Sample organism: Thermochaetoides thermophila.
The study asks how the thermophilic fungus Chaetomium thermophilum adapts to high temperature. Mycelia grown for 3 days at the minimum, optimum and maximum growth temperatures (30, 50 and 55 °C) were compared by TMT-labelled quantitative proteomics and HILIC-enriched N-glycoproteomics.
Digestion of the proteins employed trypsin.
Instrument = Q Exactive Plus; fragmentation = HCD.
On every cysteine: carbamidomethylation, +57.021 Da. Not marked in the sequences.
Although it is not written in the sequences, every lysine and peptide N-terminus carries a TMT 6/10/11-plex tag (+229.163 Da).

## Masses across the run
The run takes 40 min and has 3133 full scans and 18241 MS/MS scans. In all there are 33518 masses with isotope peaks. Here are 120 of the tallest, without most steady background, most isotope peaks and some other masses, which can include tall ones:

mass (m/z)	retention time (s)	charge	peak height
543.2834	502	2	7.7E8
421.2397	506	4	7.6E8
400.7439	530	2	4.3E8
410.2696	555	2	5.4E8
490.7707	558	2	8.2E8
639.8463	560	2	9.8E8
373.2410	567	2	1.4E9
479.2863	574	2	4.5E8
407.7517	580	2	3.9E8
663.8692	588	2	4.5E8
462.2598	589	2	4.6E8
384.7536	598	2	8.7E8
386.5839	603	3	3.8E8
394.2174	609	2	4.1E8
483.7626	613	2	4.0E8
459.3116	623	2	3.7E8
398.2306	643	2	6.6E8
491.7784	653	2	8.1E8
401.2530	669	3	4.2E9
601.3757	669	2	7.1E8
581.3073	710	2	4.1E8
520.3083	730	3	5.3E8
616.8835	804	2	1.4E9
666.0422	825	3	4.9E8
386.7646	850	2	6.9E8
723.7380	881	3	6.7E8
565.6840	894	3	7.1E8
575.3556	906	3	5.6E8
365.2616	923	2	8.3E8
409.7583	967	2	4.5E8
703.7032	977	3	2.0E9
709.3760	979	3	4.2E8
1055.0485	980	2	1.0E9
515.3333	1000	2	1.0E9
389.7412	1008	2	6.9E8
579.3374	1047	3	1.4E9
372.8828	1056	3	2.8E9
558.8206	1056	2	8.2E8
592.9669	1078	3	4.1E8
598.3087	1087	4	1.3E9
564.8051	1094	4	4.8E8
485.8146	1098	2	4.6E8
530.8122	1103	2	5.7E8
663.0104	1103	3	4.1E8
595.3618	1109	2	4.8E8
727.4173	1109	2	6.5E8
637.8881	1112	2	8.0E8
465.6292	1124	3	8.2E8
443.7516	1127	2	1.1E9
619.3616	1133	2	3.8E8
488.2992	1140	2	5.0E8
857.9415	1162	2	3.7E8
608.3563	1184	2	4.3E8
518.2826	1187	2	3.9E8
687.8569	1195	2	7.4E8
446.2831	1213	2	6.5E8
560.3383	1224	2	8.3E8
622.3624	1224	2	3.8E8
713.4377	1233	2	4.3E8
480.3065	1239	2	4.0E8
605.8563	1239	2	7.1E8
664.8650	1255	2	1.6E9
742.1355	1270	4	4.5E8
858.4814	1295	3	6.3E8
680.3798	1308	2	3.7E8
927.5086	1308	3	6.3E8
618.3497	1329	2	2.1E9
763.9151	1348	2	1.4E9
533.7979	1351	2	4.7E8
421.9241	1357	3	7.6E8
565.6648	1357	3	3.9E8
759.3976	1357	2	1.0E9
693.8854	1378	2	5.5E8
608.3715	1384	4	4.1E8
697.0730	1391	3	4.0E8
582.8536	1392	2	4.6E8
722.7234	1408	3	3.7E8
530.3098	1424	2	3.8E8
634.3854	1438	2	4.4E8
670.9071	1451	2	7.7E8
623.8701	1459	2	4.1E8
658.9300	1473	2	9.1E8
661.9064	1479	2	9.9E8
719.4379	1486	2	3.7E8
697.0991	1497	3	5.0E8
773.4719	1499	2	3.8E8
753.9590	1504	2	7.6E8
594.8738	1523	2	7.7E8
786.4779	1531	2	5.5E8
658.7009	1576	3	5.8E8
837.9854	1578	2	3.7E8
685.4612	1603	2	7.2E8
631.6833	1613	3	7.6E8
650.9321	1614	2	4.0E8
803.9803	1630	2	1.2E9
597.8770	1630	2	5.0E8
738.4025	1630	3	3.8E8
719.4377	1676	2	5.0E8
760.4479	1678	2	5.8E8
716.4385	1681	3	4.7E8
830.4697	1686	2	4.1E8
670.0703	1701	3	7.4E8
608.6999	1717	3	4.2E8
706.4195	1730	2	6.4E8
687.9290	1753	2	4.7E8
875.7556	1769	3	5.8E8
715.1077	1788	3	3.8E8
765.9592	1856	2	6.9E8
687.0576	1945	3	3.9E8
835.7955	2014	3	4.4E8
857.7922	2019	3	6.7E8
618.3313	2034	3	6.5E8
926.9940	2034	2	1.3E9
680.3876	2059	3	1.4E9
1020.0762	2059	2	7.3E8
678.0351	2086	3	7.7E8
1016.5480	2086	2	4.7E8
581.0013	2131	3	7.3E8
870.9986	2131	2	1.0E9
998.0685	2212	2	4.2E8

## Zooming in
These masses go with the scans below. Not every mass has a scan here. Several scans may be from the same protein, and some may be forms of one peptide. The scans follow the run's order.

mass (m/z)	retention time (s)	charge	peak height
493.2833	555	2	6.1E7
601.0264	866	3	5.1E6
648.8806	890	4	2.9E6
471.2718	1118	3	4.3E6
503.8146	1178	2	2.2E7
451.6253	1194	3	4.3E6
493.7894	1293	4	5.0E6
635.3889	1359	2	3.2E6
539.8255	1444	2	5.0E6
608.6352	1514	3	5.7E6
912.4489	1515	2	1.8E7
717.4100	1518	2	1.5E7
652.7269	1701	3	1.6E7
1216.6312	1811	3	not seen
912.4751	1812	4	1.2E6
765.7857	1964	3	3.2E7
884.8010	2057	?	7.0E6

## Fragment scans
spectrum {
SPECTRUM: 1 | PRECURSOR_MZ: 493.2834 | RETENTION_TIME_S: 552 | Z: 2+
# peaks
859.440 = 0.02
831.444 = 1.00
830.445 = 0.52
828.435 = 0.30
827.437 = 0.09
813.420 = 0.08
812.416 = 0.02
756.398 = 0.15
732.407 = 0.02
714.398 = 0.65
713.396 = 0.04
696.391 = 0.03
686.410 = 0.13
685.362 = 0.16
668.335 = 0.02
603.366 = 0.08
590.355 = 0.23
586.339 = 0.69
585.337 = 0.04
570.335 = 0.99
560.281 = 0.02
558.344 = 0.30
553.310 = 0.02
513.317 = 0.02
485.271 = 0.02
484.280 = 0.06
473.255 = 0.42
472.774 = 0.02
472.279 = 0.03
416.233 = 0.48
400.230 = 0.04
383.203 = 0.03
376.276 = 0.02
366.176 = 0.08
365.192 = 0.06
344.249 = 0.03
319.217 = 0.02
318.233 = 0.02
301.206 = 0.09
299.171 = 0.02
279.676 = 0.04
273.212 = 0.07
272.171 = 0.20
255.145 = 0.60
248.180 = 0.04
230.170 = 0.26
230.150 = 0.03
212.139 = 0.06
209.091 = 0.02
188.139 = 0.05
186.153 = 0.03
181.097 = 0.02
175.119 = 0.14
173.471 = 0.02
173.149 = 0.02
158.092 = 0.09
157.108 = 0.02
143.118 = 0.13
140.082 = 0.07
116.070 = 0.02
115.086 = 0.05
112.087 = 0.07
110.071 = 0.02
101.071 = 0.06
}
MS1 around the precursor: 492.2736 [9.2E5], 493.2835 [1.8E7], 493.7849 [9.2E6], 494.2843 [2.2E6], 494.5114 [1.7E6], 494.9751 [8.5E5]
Candidate peptides:
- ADGIQPR | 99%
From: Phenol 2-monooxygenase-like protein (CTHT_0016100, G0S261, Chaetomium thermophilum)
Peaks accounted for: 101.071 -> immonium Q, 112.087 -> immonium R-NH3, 157.108 -> y1-H2O, 158.092 -> y1-NH3, 175.119 -> y1, 230.170 -> whole tag, 255.145 -> y2-NH3, 272.171 -> y2, 273.212 -> a1, 299.171 -> internal-GIQ, 301.206 -> b1, 383.203 -> y3-NH3, 400.230 -> y3, 416.233 -> b2, 473.255 -> b3, 484.280 -> precursor-H2O^2+, 513.317 -> y4, 553.310 -> y5-NH3, 558.344 -> a4, 570.335 -> y5, 586.339 -> b4, 668.335 -> y6-NH3, 685.362 -> y6, 696.391 -> b5-H2O, 714.398 -> b5

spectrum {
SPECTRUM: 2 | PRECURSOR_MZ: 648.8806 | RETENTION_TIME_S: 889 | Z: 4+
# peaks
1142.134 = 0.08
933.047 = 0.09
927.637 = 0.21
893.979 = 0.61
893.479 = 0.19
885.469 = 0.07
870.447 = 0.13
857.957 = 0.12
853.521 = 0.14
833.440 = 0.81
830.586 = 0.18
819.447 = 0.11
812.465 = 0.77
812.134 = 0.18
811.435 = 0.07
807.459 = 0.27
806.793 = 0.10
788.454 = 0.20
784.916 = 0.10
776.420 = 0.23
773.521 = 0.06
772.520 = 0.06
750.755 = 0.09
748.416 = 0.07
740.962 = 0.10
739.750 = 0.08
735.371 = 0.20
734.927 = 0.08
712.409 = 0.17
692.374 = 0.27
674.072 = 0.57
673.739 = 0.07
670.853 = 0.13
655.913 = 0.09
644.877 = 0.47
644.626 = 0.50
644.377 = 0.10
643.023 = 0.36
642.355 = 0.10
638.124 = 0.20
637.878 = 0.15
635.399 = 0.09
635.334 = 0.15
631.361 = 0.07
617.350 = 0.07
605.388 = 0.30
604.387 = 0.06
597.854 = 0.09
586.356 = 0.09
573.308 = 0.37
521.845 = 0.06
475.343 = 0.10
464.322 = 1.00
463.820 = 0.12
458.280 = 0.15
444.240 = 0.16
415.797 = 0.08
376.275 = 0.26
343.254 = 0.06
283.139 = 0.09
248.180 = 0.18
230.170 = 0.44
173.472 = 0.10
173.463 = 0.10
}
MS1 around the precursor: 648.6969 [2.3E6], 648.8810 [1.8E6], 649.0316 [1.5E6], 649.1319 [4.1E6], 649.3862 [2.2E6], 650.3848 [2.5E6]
Candidate peptides:
- LDDASRPQGLTPANPPKK | 99%
From: non-specific serine/threonine protein kinase (CTHT_0051200, G0SDB6, Chaetomium thermophilum)
Peaks accounted for: 230.170 -> whole tag, 283.139 -> internal-PQG, 343.254 -> b1, 376.275 -> y1, 415.797 -> y3^2+, 444.240 -> b6^2+, 458.280 -> b2, 464.322 -> y4^2+, 573.308 -> b3, 605.388 -> y7^2+, 644.377 -> precursor-H2O^4+, 644.626 -> precursor-NH3^4+, 644.877 -> precursor-NH3^4+ isotope, 655.913 -> y8^2+, 674.072 -> y15^3+, 692.374 -> b11^2+, 712.409 -> y16^3+, 739.750 -> b17^3+, 740.962 -> y10^2+, 750.755 -> y17^3+, 776.420 -> b13^2+, 830.586 -> y3, 833.440 -> b14^2+, 853.521 -> y12^2+, 870.447 -> b6-NH3, 927.637 -> y4

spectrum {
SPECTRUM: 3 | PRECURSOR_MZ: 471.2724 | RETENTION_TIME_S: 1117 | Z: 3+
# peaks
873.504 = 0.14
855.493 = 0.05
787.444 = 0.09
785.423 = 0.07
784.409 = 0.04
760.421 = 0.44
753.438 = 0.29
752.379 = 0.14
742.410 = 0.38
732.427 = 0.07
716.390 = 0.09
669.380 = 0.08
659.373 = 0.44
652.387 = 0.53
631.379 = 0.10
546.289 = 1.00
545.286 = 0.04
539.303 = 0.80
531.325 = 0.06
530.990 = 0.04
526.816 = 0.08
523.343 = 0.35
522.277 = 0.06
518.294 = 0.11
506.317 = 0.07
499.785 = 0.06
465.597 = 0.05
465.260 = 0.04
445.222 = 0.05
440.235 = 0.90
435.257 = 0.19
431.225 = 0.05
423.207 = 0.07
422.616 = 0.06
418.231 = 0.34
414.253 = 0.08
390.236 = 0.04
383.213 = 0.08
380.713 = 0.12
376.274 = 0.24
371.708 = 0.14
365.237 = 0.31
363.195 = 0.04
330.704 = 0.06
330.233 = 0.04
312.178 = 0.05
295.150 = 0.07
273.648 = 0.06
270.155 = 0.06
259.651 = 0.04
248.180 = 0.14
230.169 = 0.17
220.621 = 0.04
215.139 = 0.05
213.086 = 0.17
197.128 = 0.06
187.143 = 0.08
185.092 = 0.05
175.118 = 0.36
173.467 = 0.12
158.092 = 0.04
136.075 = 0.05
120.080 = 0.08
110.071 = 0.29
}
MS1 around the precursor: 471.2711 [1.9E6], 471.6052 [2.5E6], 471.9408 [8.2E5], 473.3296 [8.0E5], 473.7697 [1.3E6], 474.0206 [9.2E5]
Candidate peptides:
- GMQLTLVGAHR | 99%
From: Transmembrane protein UsgS (CTHT_0048890, G0SB49, Chaetomium thermophilum)
Peaks accounted for: 110.071 -> immonium H, 158.092 -> y1-NH3, 175.118 -> y1, 187.143 -> internal-LT-CO, 197.128 -> internal-LT-H2O, 215.139 -> internal-LT, 220.621 -> y4^2+, 230.169 -> whole tag, 270.155 -> y5^2+, 295.150 -> y2-NH3, 312.178 -> y2, 383.213 -> y3, 390.236 -> a2, 418.231 -> b2, 423.207 -> y4-NH3, 440.235 -> y4, 465.597 -> precursor-NH3^3+, 518.294 -> a3, 522.277 -> y5-NH3, 539.303 -> y5, 546.289 -> b3, 631.379 -> a4, 652.387 -> y6, 659.373 -> b4, 732.427 -> a5, 742.410 -> b5-H2O, 753.438 -> y7, 760.421 -> b5, 855.493 -> b6-H2O, 873.504 -> b6

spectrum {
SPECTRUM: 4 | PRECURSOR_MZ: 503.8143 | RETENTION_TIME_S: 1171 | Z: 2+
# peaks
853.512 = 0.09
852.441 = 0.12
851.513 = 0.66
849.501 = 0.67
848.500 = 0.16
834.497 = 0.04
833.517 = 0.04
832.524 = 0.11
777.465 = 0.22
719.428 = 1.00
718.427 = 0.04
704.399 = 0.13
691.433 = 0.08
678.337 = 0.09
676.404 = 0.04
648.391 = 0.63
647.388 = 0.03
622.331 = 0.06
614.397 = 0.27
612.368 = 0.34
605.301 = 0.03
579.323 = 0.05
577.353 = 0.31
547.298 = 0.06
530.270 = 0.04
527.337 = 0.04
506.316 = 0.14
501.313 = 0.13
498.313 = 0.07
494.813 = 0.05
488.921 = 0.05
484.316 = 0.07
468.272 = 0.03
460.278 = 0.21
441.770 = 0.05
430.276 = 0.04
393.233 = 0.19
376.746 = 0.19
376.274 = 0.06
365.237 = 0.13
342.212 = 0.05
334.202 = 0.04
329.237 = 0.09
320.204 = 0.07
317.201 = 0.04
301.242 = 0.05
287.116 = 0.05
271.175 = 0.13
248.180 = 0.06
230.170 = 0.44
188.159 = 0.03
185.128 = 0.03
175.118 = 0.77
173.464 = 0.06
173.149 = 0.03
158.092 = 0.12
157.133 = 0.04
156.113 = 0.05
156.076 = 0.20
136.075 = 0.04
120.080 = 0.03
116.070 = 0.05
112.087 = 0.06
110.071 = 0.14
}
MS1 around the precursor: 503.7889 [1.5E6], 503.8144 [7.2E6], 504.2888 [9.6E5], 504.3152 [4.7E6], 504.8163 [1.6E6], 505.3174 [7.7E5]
Candidate peptides:
- YLAAAIR | 99%
From: MGS207 protein (CTHT_0003080, G0RZI5, Chaetomium thermophilum)
Peaks accounted for: 112.087 -> immonium R-NH3, 136.075 -> immonium Y, 157.133 -> internal-LA-CO, 158.092 -> y1-NH3, 175.118 -> y1, 185.128 -> internal-LA, 230.170 -> whole tag, 271.175 -> y2-NH3, 342.212 -> y3-NH3, 365.237 -> a1, 393.233 -> b1, 430.276 -> y4, 494.813 -> precursor-H2O^2+, 501.313 -> y5, 506.316 -> b2, 577.353 -> b3, 614.397 -> y6, 648.391 -> b4, 691.433 -> a5, 719.428 -> b5

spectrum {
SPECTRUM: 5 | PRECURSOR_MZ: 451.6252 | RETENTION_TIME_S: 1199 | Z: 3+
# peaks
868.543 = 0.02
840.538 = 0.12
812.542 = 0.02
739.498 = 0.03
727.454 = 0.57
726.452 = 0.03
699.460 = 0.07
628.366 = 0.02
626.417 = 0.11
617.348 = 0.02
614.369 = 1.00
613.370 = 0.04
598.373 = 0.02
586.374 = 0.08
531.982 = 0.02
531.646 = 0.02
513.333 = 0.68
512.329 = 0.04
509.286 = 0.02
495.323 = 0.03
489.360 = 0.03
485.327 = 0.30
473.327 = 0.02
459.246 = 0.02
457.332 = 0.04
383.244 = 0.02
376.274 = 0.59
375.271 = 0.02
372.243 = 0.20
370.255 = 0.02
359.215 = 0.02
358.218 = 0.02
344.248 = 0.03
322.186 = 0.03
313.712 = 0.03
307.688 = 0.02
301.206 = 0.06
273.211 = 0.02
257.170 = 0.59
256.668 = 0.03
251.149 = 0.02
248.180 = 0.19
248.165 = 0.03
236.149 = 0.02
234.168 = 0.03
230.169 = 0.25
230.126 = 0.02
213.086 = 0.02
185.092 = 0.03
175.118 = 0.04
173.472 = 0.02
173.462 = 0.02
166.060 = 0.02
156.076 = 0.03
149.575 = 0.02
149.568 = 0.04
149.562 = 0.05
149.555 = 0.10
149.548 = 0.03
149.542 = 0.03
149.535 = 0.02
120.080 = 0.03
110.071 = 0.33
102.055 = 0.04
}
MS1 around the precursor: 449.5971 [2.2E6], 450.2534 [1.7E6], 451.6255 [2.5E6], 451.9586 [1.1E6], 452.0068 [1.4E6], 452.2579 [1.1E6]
Candidate peptides:
- AAIELIHK | 99%
From: NADH-ubiquinone oxidoreductase-like protein (CTHT_0026400, G0S6J1, Chaetomium thermophilum)
Peaks accounted for: 102.055 -> immonium E, 110.071 -> immonium H, 230.169 -> whole tag, 251.149 -> internal-IH, 257.170 -> y2^2+, 273.211 -> a1, 301.206 -> b1, 313.712 -> y3^2+, 344.248 -> a2, 370.255 -> y4^2+, 372.243 -> b2, 376.274 -> y1, 457.332 -> a3, 485.327 -> b3, 495.323 -> y2-H2O, 513.333 -> y2, 586.374 -> a4, 614.369 -> b4, 626.417 -> y3, 699.460 -> a5, 727.454 -> b5, 739.498 -> y4, 812.542 -> a6, 840.538 -> b6, 868.543 -> y5

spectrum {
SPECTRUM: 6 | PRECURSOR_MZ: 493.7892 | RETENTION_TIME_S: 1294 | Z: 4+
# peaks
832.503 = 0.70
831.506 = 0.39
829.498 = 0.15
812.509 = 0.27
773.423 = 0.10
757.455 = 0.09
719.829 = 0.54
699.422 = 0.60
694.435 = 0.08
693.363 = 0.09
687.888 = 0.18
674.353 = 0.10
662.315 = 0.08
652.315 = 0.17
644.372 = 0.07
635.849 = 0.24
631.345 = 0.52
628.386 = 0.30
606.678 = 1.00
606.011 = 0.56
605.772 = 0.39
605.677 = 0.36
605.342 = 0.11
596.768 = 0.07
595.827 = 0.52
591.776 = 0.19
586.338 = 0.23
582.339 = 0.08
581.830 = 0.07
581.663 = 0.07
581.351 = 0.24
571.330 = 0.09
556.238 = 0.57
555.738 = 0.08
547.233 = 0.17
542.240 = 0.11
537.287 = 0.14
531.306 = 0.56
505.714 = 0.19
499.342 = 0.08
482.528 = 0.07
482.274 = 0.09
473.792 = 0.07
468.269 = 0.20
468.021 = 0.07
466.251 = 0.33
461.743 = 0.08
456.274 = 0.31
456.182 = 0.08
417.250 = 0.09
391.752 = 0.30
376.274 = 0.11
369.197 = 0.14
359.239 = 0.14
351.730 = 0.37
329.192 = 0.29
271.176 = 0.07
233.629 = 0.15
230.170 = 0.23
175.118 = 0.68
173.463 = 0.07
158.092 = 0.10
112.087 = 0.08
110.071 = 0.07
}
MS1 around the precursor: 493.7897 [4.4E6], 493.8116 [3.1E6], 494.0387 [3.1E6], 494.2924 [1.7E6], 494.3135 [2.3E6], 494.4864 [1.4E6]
Candidate peptides:
- KDMIDEALLRPGR | 99%
From: Vesicular-fusion protein SEC18 (CTHT_0006660, G0RYH0, Chaetomium thermophilum)
Peaks accounted for: 112.087 -> immonium R-NH3, 158.092 -> y1-NH3, 175.118 -> y1, 230.170 -> whole tag, 329.192 -> y3, 351.730 -> b2^2+, 391.752 -> y7^2+, 417.250 -> b3^2+, 456.274 -> y8^2+, 468.269 -> y4-NH3, 473.792 -> b4^2+, 531.306 -> b5^2+, 581.351 -> y5-NH3, 595.827 -> b6^2+, 631.345 -> b7^2+, 635.849 -> y11^2+, 687.888 -> b8^2+, 693.363 -> y12^2+, 694.435 -> y6-NH3

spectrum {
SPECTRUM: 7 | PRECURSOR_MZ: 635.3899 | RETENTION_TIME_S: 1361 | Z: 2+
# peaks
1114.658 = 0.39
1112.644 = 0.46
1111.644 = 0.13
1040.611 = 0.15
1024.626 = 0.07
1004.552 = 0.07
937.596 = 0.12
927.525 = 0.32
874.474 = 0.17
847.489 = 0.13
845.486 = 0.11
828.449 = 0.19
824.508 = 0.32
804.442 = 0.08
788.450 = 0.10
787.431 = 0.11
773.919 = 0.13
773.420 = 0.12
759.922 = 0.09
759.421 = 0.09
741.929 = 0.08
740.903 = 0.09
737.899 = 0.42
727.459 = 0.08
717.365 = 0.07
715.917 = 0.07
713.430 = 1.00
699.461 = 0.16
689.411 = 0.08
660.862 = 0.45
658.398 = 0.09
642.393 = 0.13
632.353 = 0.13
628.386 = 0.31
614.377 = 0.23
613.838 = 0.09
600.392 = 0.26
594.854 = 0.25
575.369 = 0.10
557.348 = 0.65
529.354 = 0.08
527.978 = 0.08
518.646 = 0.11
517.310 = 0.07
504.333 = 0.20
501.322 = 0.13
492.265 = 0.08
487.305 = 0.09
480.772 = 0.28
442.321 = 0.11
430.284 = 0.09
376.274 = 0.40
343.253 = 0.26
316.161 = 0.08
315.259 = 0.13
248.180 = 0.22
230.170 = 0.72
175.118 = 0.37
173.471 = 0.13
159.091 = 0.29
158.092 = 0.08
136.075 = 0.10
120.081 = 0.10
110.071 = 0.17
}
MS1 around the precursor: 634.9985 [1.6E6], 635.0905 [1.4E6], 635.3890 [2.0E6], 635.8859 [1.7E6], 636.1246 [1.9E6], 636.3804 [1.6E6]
Candidate peptides:
- LVDAPVLSAR | 99%
From: Pro-apoptotic serine protease NMA111 (CTHT_0039280, G0S3Y1, Chaetomium thermophilum)
Peaks accounted for: 158.092 -> y1-NH3, 175.118 -> y1, 230.170 -> whole tag, 315.259 -> a1, 316.161 -> y3-NH3, 343.253 -> b1, 442.321 -> b2, 529.354 -> a3, 557.348 -> b3, 628.386 -> b4, 642.393 -> y6, 713.430 -> y7, 824.508 -> b6, 828.449 -> y8, 927.525 -> y9, 937.596 -> b7, 1024.626 -> b8
Likely also present: VTAVVAGAGTGGTITGIAR [z=3] - 430.284 -> b2, 501.322 -> b3, 517.310 -> y5, 600.392 -> b4, 699.461 -> b5, 845.486 -> y9

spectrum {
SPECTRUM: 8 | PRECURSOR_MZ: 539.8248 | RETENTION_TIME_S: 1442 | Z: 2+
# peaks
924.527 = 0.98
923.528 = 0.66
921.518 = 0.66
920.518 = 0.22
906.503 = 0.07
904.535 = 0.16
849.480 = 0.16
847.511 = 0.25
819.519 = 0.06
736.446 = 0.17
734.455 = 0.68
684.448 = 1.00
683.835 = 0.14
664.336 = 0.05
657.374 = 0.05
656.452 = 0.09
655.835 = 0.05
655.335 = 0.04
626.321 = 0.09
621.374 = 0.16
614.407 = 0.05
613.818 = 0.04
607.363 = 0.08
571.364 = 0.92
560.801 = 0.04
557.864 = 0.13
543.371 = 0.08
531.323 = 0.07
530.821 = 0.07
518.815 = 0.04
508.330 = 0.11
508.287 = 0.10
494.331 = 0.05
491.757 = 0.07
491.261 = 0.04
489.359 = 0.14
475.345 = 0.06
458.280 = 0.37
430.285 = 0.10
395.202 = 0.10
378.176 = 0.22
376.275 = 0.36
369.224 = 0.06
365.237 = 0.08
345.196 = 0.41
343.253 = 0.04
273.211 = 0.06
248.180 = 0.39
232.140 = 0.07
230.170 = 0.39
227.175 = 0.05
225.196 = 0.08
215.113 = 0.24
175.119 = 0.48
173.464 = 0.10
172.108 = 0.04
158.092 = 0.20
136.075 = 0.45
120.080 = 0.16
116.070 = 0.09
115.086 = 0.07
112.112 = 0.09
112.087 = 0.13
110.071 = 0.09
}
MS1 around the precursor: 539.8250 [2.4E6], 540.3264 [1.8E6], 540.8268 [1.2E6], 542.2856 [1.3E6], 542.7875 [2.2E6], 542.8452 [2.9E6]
Candidate peptides:
- DLLLYGR | 99%
From: Uridine nucleosidase-like protein (CTHT_0053140, G0SDV6, Chaetomium thermophilum)
Peaks accounted for: 112.087 -> immonium R-NH3, 136.075 -> immonium Y, 158.092 -> y1-NH3, 175.119 -> y1, 215.113 -> y2-NH3, 227.175 -> internal-LL, 230.170 -> whole tag, 232.140 -> y2, 345.196 -> b1, 378.176 -> y3-NH3, 395.202 -> y3, 430.285 -> a2, 458.280 -> b2, 491.261 -> y4-NH3, 508.287 -> y4, 530.821 -> precursor-H2O^2+, 531.323 -> precursor-H2O^2+ isotope, 543.371 -> a3, 571.364 -> b3, 621.374 -> y5, 656.452 -> a4, 684.448 -> b4, 734.455 -> y6, 819.519 -> a5, 847.511 -> b5, 904.535 -> b6

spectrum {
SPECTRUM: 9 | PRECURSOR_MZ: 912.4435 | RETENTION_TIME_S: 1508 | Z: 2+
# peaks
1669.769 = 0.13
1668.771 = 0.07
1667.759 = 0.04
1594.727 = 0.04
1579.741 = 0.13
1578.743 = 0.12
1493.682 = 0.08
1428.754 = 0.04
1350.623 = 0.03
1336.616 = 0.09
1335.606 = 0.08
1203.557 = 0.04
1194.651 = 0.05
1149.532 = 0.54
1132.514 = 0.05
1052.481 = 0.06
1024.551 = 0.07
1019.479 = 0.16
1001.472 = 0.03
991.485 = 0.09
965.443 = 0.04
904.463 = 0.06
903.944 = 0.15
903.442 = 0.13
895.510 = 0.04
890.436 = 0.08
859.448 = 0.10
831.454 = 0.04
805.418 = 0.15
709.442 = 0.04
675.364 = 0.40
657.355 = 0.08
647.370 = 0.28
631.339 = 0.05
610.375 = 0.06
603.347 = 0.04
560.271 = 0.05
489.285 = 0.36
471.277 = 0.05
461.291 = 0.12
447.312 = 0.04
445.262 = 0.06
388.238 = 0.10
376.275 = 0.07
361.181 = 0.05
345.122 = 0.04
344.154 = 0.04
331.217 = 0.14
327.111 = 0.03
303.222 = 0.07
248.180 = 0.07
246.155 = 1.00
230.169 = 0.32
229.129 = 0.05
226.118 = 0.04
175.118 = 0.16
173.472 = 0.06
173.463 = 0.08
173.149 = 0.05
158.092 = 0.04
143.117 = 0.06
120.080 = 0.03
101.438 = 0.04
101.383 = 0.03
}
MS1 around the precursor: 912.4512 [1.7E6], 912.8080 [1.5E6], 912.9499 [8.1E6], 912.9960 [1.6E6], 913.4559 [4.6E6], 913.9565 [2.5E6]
Candidate peptides:
- TGTWPSCPSFIDAR | 90%
From: Phenol 2-monooxygenase-like protein (CTHT_0016100, G0S261, Chaetomium thermophilum)
Peaks accounted for: 120.080 -> immonium F, 158.092 -> y1-NH3, 175.118 -> y1, 229.129 -> y2-NH3, 230.169 -> whole tag, 246.155 -> y2, 303.222 -> a1, 327.111 -> internal-PSC-H2O, 331.217 -> b1, 344.154 -> y3-NH3, 345.122 -> internal-PSC, 361.181 -> y3, 388.238 -> b2, 461.291 -> a3, 471.277 -> b3-H2O, 489.285 -> b3, 560.271 -> internal-PSFID, 647.370 -> a4, 657.355 -> b4-H2O, 675.364 -> b4, 805.418 -> y7, 831.454 -> a6, 859.448 -> b6, 903.442 -> precursor-H2O^2+, 903.944 -> precursor-H2O^2+ isotope, 965.443 -> y8, 991.485 -> a7, 1001.472 -> b7-H2O, 1019.479 -> b7, 1052.481 -> y9, 1132.514 -> y10-NH3, 1149.532 -> y10, 1203.557 -> b9, 1335.606 -> y11, 1336.616 -> y11 isotope, 1350.623 -> b10, 1493.682 -> y13, 1578.743 -> b12, 1579.741 -> b12 isotope

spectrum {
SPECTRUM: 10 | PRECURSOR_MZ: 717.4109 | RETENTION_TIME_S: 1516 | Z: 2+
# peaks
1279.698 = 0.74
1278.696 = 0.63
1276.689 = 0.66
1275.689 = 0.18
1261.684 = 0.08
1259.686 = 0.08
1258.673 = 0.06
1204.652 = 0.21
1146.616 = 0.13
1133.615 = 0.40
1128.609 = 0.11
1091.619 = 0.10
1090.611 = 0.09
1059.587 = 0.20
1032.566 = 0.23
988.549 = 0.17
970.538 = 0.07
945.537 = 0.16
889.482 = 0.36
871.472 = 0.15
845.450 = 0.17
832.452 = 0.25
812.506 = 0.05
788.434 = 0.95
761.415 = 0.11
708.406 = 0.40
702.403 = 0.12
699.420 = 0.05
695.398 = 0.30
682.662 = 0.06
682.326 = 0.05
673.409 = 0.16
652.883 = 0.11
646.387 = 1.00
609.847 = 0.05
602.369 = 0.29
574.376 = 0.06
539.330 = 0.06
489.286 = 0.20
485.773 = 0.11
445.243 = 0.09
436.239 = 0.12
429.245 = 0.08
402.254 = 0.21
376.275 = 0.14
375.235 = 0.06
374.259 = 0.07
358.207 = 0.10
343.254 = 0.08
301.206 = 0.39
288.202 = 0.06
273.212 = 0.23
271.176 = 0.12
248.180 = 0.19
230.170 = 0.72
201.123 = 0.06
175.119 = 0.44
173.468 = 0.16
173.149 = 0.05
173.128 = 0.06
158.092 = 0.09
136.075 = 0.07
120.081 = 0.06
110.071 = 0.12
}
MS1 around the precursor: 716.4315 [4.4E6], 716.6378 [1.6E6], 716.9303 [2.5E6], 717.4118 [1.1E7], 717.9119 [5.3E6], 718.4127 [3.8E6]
Candidate peptides:
- ATSLADTVASLR | 99%
From: t-SNARE coiled-coil homology domain-containing protein (CTHT_0004340, G0RZV4, Chaetomium thermophilum)
Peaks accounted for: 158.092 -> y1-NH3, 173.128 -> internal-SL-CO, 175.119 -> y1, 201.123 -> internal-SL, 230.170 -> whole tag, 271.176 -> y2-NH3, 273.212 -> a1, 288.202 -> y2, 301.206 -> b1, 358.207 -> y3-NH3, 374.259 -> a2, 375.235 -> y3, 402.254 -> b2, 429.245 -> y4-NH3, 489.286 -> b3, 574.376 -> a4, 602.369 -> b4, 646.387 -> y6, 673.409 -> b5, 708.406 -> precursor-H2O^2+, 761.415 -> y7, 788.434 -> b6, 832.452 -> y8, 871.472 -> b7-H2O, 889.482 -> b7, 945.537 -> y9, 970.538 -> b8-H2O, 988.549 -> b8, 1032.566 -> y10, 1059.587 -> b9, 1128.609 -> b10-H2O, 1133.615 -> y11, 1146.616 -> b10

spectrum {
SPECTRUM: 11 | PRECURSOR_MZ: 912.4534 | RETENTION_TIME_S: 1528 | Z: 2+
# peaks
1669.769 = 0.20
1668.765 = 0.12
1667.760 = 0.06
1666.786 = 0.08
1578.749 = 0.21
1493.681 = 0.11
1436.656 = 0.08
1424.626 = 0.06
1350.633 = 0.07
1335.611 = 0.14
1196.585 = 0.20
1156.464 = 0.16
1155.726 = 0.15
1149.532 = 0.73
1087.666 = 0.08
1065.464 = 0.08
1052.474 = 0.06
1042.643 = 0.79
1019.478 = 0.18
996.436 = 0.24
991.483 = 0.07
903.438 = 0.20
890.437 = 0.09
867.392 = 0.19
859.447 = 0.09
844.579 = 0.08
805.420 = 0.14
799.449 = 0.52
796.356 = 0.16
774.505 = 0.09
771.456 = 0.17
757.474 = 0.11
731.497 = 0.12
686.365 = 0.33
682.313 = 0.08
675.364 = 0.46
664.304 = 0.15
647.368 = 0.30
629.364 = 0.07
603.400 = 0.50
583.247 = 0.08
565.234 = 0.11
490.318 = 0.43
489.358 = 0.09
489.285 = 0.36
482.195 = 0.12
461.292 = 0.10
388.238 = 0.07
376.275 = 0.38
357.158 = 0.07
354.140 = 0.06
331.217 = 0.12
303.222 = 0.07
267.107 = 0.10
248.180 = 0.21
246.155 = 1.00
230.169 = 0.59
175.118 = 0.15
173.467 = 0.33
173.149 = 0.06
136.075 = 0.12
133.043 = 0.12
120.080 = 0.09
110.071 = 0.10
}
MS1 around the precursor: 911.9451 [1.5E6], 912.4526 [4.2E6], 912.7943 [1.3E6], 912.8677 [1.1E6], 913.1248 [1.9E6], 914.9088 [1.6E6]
The same precursor as scan 9 and at about the same time. Recurring here: scan 9's b12, y1, y2, y7, y9, y10, y11 and y13.
Candidate peptides:
- TGTWPSCPSFIDAR | 90%
From: Phenol 2-monooxygenase-like protein (CTHT_0016100, G0S261, Chaetomium thermophilum)
Peaks accounted for: 120.080 -> immonium F, 133.043 -> immonium C(cam), 175.118 -> y1, 230.169 -> whole tag, 246.155 -> y2, 303.222 -> a1, 331.217 -> b1, 388.238 -> b2, 461.292 -> a3, 489.285 -> b3, 647.368 -> a4, 675.364 -> b4, 805.420 -> y7, 859.447 -> b6, 903.438 -> precursor-H2O^2+, 991.483 -> a7, 1019.478 -> b7, 1052.474 -> y9, 1149.532 -> y10, 1335.611 -> y11, 1350.633 -> b10, 1436.656 -> y12, 1493.681 -> y13, 1578.749 -> b12

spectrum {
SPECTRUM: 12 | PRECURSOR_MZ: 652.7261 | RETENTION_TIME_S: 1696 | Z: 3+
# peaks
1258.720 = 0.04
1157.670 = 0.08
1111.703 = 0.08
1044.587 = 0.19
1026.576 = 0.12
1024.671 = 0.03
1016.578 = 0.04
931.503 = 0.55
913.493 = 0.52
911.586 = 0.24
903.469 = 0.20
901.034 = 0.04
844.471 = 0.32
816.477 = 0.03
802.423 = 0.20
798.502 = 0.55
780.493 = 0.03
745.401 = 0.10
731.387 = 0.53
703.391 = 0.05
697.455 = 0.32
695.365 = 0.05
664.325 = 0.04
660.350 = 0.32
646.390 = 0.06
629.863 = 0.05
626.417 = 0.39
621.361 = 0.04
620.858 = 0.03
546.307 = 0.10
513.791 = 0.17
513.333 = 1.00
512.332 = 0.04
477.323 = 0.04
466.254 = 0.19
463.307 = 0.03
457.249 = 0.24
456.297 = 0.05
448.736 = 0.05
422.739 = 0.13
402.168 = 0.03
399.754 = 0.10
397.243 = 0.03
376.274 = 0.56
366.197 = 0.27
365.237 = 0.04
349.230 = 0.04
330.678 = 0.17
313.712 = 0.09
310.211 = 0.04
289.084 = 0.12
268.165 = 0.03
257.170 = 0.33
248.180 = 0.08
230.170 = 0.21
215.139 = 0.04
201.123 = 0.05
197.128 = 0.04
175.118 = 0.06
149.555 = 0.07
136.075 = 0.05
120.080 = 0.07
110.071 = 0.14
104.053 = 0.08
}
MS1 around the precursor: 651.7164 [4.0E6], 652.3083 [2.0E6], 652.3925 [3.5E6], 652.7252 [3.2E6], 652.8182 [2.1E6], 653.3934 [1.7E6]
Candidate peptides:
- TTNNALSILTAIHK picked at isotope +1 | 99%
From: Uridine nucleosidase-like protein (CTHT_0053140, G0SDV6, Chaetomium thermophilum)
Peaks accounted for: 110.071 -> immonium H, 197.128 -> internal-LT-H2O, 201.123 -> internal-LS, 215.139 -> internal-LT, 230.170 -> whole tag, 257.170 -> y2^2+, 313.712 -> y3^2+, 349.230 -> y4^2+, 376.274 -> y1, 399.754 -> y5^2+, 456.297 -> y6^2+, 513.333 -> y2, 546.307 -> b3, 626.417 -> y3, 646.390 -> precursor-H2O^3+, 660.350 -> b4, 697.455 -> y4, 703.391 -> a5, 731.387 -> b5, 780.493 -> y5-H2O, 798.502 -> y5, 816.477 -> a6, 844.471 -> b6, 911.586 -> y6, 913.493 -> b7-H2O, 931.503 -> b7, 1024.671 -> y7, 1026.576 -> b8-H2O, 1044.587 -> b8, 1111.703 -> y8, 1157.670 -> b9, 1258.720 -> b10

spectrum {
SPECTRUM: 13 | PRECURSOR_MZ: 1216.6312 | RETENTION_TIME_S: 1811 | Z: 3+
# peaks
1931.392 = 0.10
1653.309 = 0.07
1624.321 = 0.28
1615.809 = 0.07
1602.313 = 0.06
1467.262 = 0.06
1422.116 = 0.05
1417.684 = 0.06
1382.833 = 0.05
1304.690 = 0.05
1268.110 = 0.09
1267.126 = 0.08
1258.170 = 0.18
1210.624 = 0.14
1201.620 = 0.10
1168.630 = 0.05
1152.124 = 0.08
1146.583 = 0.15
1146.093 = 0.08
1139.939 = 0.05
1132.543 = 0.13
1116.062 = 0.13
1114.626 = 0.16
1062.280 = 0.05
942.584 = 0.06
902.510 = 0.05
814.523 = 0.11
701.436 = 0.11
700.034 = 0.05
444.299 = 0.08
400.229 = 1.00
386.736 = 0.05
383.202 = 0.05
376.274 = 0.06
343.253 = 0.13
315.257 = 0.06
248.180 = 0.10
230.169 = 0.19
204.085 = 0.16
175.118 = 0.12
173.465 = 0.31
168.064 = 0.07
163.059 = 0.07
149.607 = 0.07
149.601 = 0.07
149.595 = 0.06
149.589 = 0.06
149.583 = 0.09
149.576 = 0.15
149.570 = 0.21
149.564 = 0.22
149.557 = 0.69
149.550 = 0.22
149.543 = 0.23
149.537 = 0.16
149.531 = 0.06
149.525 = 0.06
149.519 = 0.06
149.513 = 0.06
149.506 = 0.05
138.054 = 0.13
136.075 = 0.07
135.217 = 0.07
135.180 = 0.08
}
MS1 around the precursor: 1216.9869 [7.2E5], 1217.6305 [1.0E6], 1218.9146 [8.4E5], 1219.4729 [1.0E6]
Candidate peptides:
- LTGSLLQGDYVVTARPTPGFPDGCISLSDPQR picked at isotope +1 | 90%
From: Vesicular-fusion protein SEC18 (CTHT_0006660, G0RYH0, Chaetomium thermophilum)
Peaks accounted for: 136.075 -> immonium Y, 175.118 -> y1, 230.169 -> whole tag, 315.257 -> a1, 343.253 -> b1, 383.202 -> y3-NH3, 400.229 -> y3, 444.299 -> b2, 701.436 -> b5, 814.523 -> b6, 902.510 -> b15^2+, 942.584 -> b7, 1114.626 -> b9, 1132.543 -> y10, 1152.124 -> b20^2+, 1210.624 -> precursor-NH3^3+, 1258.170 -> b22^2+, 1267.126 -> y23^2+, 1615.809 -> b29-NH3^2+, 1624.321 -> b29^2+

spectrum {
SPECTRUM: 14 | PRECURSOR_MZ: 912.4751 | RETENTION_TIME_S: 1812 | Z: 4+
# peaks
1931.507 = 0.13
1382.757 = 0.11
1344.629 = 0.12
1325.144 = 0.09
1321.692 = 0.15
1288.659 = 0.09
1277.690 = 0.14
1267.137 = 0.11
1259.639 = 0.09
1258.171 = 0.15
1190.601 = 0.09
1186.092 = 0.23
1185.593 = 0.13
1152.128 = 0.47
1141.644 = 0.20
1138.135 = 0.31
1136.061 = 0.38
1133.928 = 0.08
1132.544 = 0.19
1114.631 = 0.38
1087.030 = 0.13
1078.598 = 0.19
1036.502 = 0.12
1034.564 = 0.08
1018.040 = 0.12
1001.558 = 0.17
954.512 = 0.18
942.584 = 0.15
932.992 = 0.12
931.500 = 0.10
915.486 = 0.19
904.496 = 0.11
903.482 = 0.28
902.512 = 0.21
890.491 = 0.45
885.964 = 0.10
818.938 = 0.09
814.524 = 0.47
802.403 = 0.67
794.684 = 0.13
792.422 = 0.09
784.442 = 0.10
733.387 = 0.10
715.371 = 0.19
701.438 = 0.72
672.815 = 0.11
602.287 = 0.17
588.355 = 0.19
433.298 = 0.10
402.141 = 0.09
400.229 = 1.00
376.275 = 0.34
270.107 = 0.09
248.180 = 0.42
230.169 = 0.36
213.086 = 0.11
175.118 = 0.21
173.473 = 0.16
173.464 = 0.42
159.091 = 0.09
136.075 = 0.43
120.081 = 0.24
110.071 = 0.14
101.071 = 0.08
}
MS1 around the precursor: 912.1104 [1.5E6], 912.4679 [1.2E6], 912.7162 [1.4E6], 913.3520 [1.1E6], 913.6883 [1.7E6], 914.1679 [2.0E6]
Candidate peptides:
- LTGSLLQGDYVVTARPTPGFPDGCISLSDPQR | 99%
From: Vesicular-fusion protein SEC18 (CTHT_0006660, G0RYH0, Chaetomium thermophilum)
Peaks accounted for: 101.071 -> immonium Q, 120.081 -> immonium F, 136.075 -> immonium Y, 175.118 -> y1, 213.086 -> internal-PD, 230.169 -> whole tag, 270.107 -> internal-PDG, 400.229 -> y3, 588.355 -> b4, 602.287 -> y5, 672.815 -> y12^2+, 701.438 -> b5, 715.371 -> y6, 802.403 -> y7, 814.524 -> b6, 902.512 -> b15^2+, 915.486 -> y8, 942.584 -> b7, 1001.558 -> b17^2+, 1078.598 -> b19^2+, 1114.631 -> b9, 1132.544 -> y10, 1136.061 -> y21^2+, 1152.128 -> b20^2+, 1185.593 -> y22^2+, 1186.092 -> y22^2+ isotope, 1258.171 -> b22^2+, 1267.137 -> y23^2+, 1277.690 -> b10, 1344.629 -> y12

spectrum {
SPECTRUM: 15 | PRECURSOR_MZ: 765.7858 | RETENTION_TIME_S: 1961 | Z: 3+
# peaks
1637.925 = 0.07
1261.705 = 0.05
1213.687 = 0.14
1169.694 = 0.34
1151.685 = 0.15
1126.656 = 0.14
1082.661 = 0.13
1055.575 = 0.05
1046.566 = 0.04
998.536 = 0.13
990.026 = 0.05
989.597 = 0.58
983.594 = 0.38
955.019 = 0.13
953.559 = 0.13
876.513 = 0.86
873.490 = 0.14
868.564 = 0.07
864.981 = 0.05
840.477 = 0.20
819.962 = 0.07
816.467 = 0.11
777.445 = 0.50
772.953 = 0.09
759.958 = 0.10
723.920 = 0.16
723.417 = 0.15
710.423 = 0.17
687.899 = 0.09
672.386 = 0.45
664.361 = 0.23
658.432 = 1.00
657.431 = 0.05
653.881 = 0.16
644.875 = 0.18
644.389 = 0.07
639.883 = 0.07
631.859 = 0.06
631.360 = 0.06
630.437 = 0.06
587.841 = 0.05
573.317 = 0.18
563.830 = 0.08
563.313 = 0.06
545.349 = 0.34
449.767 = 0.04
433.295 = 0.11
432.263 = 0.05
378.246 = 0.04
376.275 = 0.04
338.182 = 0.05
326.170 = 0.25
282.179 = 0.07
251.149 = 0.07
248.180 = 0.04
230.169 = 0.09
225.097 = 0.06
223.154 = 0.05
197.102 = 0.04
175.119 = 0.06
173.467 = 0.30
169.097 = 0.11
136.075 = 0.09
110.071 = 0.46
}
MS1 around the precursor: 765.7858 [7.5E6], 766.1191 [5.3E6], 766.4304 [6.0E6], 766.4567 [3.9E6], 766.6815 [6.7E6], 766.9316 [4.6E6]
Candidate peptides:
- TTLIPLDVSHLVLTTSTVR | 99%
From: Uridine nucleosidase-like protein (CTHT_0053140, G0SDV6, Chaetomium thermophilum)
Peaks accounted for: 110.071 -> immonium H, 175.119 -> y1, 197.102 -> internal-SH-CO, 223.154 -> internal-HL-CO, 225.097 -> internal-SH, 230.169 -> whole tag, 251.149 -> internal-HL, 326.170 -> internal-PLD, 338.182 -> internal-SHL, 432.263 -> b2, 545.349 -> b3, 563.313 -> y5, 563.830 -> y10^2+, 630.437 -> a4, 644.875 -> b10-H2O^2+, 653.881 -> b10^2+, 658.432 -> b4, 664.361 -> y6, 710.423 -> b11^2+, 759.958 -> b12^2+, 777.445 -> y7, 868.564 -> b6, 876.513 -> y8, 983.594 -> b7, 989.597 -> y9, 1082.661 -> b8, 1126.656 -> y10, 1151.685 -> b9-H2O, 1169.694 -> b9, 1213.687 -> y11, 1637.925 -> y15

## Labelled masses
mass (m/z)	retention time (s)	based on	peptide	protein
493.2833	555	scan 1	ADGIQPR	Phenol 2-monooxygenase-like protein (G0S261)
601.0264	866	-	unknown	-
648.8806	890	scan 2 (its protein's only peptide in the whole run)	LDDASRPQGLTPANPPKK	non-specific serine/threonine protein kinase (G0SDB6) (rests on one peptide)
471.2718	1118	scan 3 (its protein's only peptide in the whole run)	GMQLTLVGAHR	Transmembrane protein UsgS (G0SB49) (rests on one peptide)
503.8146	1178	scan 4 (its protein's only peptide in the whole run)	YLAAAIR	MGS207 protein (G0RZI5) (rests on one peptide)
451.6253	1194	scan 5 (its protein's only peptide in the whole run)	AAIELIHK	NADH-ubiquinone oxidoreductase-like protein (G0S6J1) (rests on one peptide)
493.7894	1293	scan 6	KDMIDEALLRPGR	Vesicular-fusion protein SEC18 (G0RYH0)
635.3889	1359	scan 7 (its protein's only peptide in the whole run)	LVDAPVLSAR	Pro-apoptotic serine protease NMA111 (G0S3Y1) (rests on one peptide)
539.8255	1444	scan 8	DLLLYGR	Uridine nucleosidase-like protein (G0SDV6)
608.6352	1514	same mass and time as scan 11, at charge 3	TGTWPSCPSFIDAR	Phenol 2-monooxygenase-like protein (G0S261)
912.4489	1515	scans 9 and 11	TGTWPSCPSFIDAR	Phenol 2-monooxygenase-like protein (G0S261)
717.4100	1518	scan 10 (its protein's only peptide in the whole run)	ATSLADTVASLR	t-SNARE coiled-coil homology domain-containing protein (G0RZV4) (rests on one peptide)
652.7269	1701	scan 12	TTNNALSILTAIHK picked at isotope +1	Uridine nucleosidase-like protein (G0SDV6)
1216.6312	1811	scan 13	LTGSLLQGDYVVTARPTPGFPDGCISLSDPQR picked at isotope +1	Vesicular-fusion protein SEC18 (G0RYH0)
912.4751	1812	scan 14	LTGSLLQGDYVVTARPTPGFPDGCISLSDPQR	Vesicular-fusion protein SEC18 (G0RYH0)
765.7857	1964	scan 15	TTLIPLDVSHLVLTTSTVR	Uridine nucleosidase-like protein (G0SDV6)
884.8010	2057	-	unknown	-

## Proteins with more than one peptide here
- Scans 1, 9 and 11: 2 peptides of Phenol 2-monooxygenase-like protein (CTHT_0016100, G0S261, Chaetomium thermophilum). These scans cover residues 58-64 and 104-117 of its 651 residues.
- Scans 6, 13 and 14: 2 peptides of Vesicular-fusion protein SEC18 (CTHT_0006660, G0RYH0, Chaetomium thermophilum). These scans cover residues 161-192 and 503-515 of its 900 residues.
- Scans 8, 12 and 15: 3 peptides of Uridine nucleosidase-like protein (CTHT_0053140, G0SDV6, Chaetomium thermophilum). These scans cover residues 642-655 and 805-830 of its 1006 residues.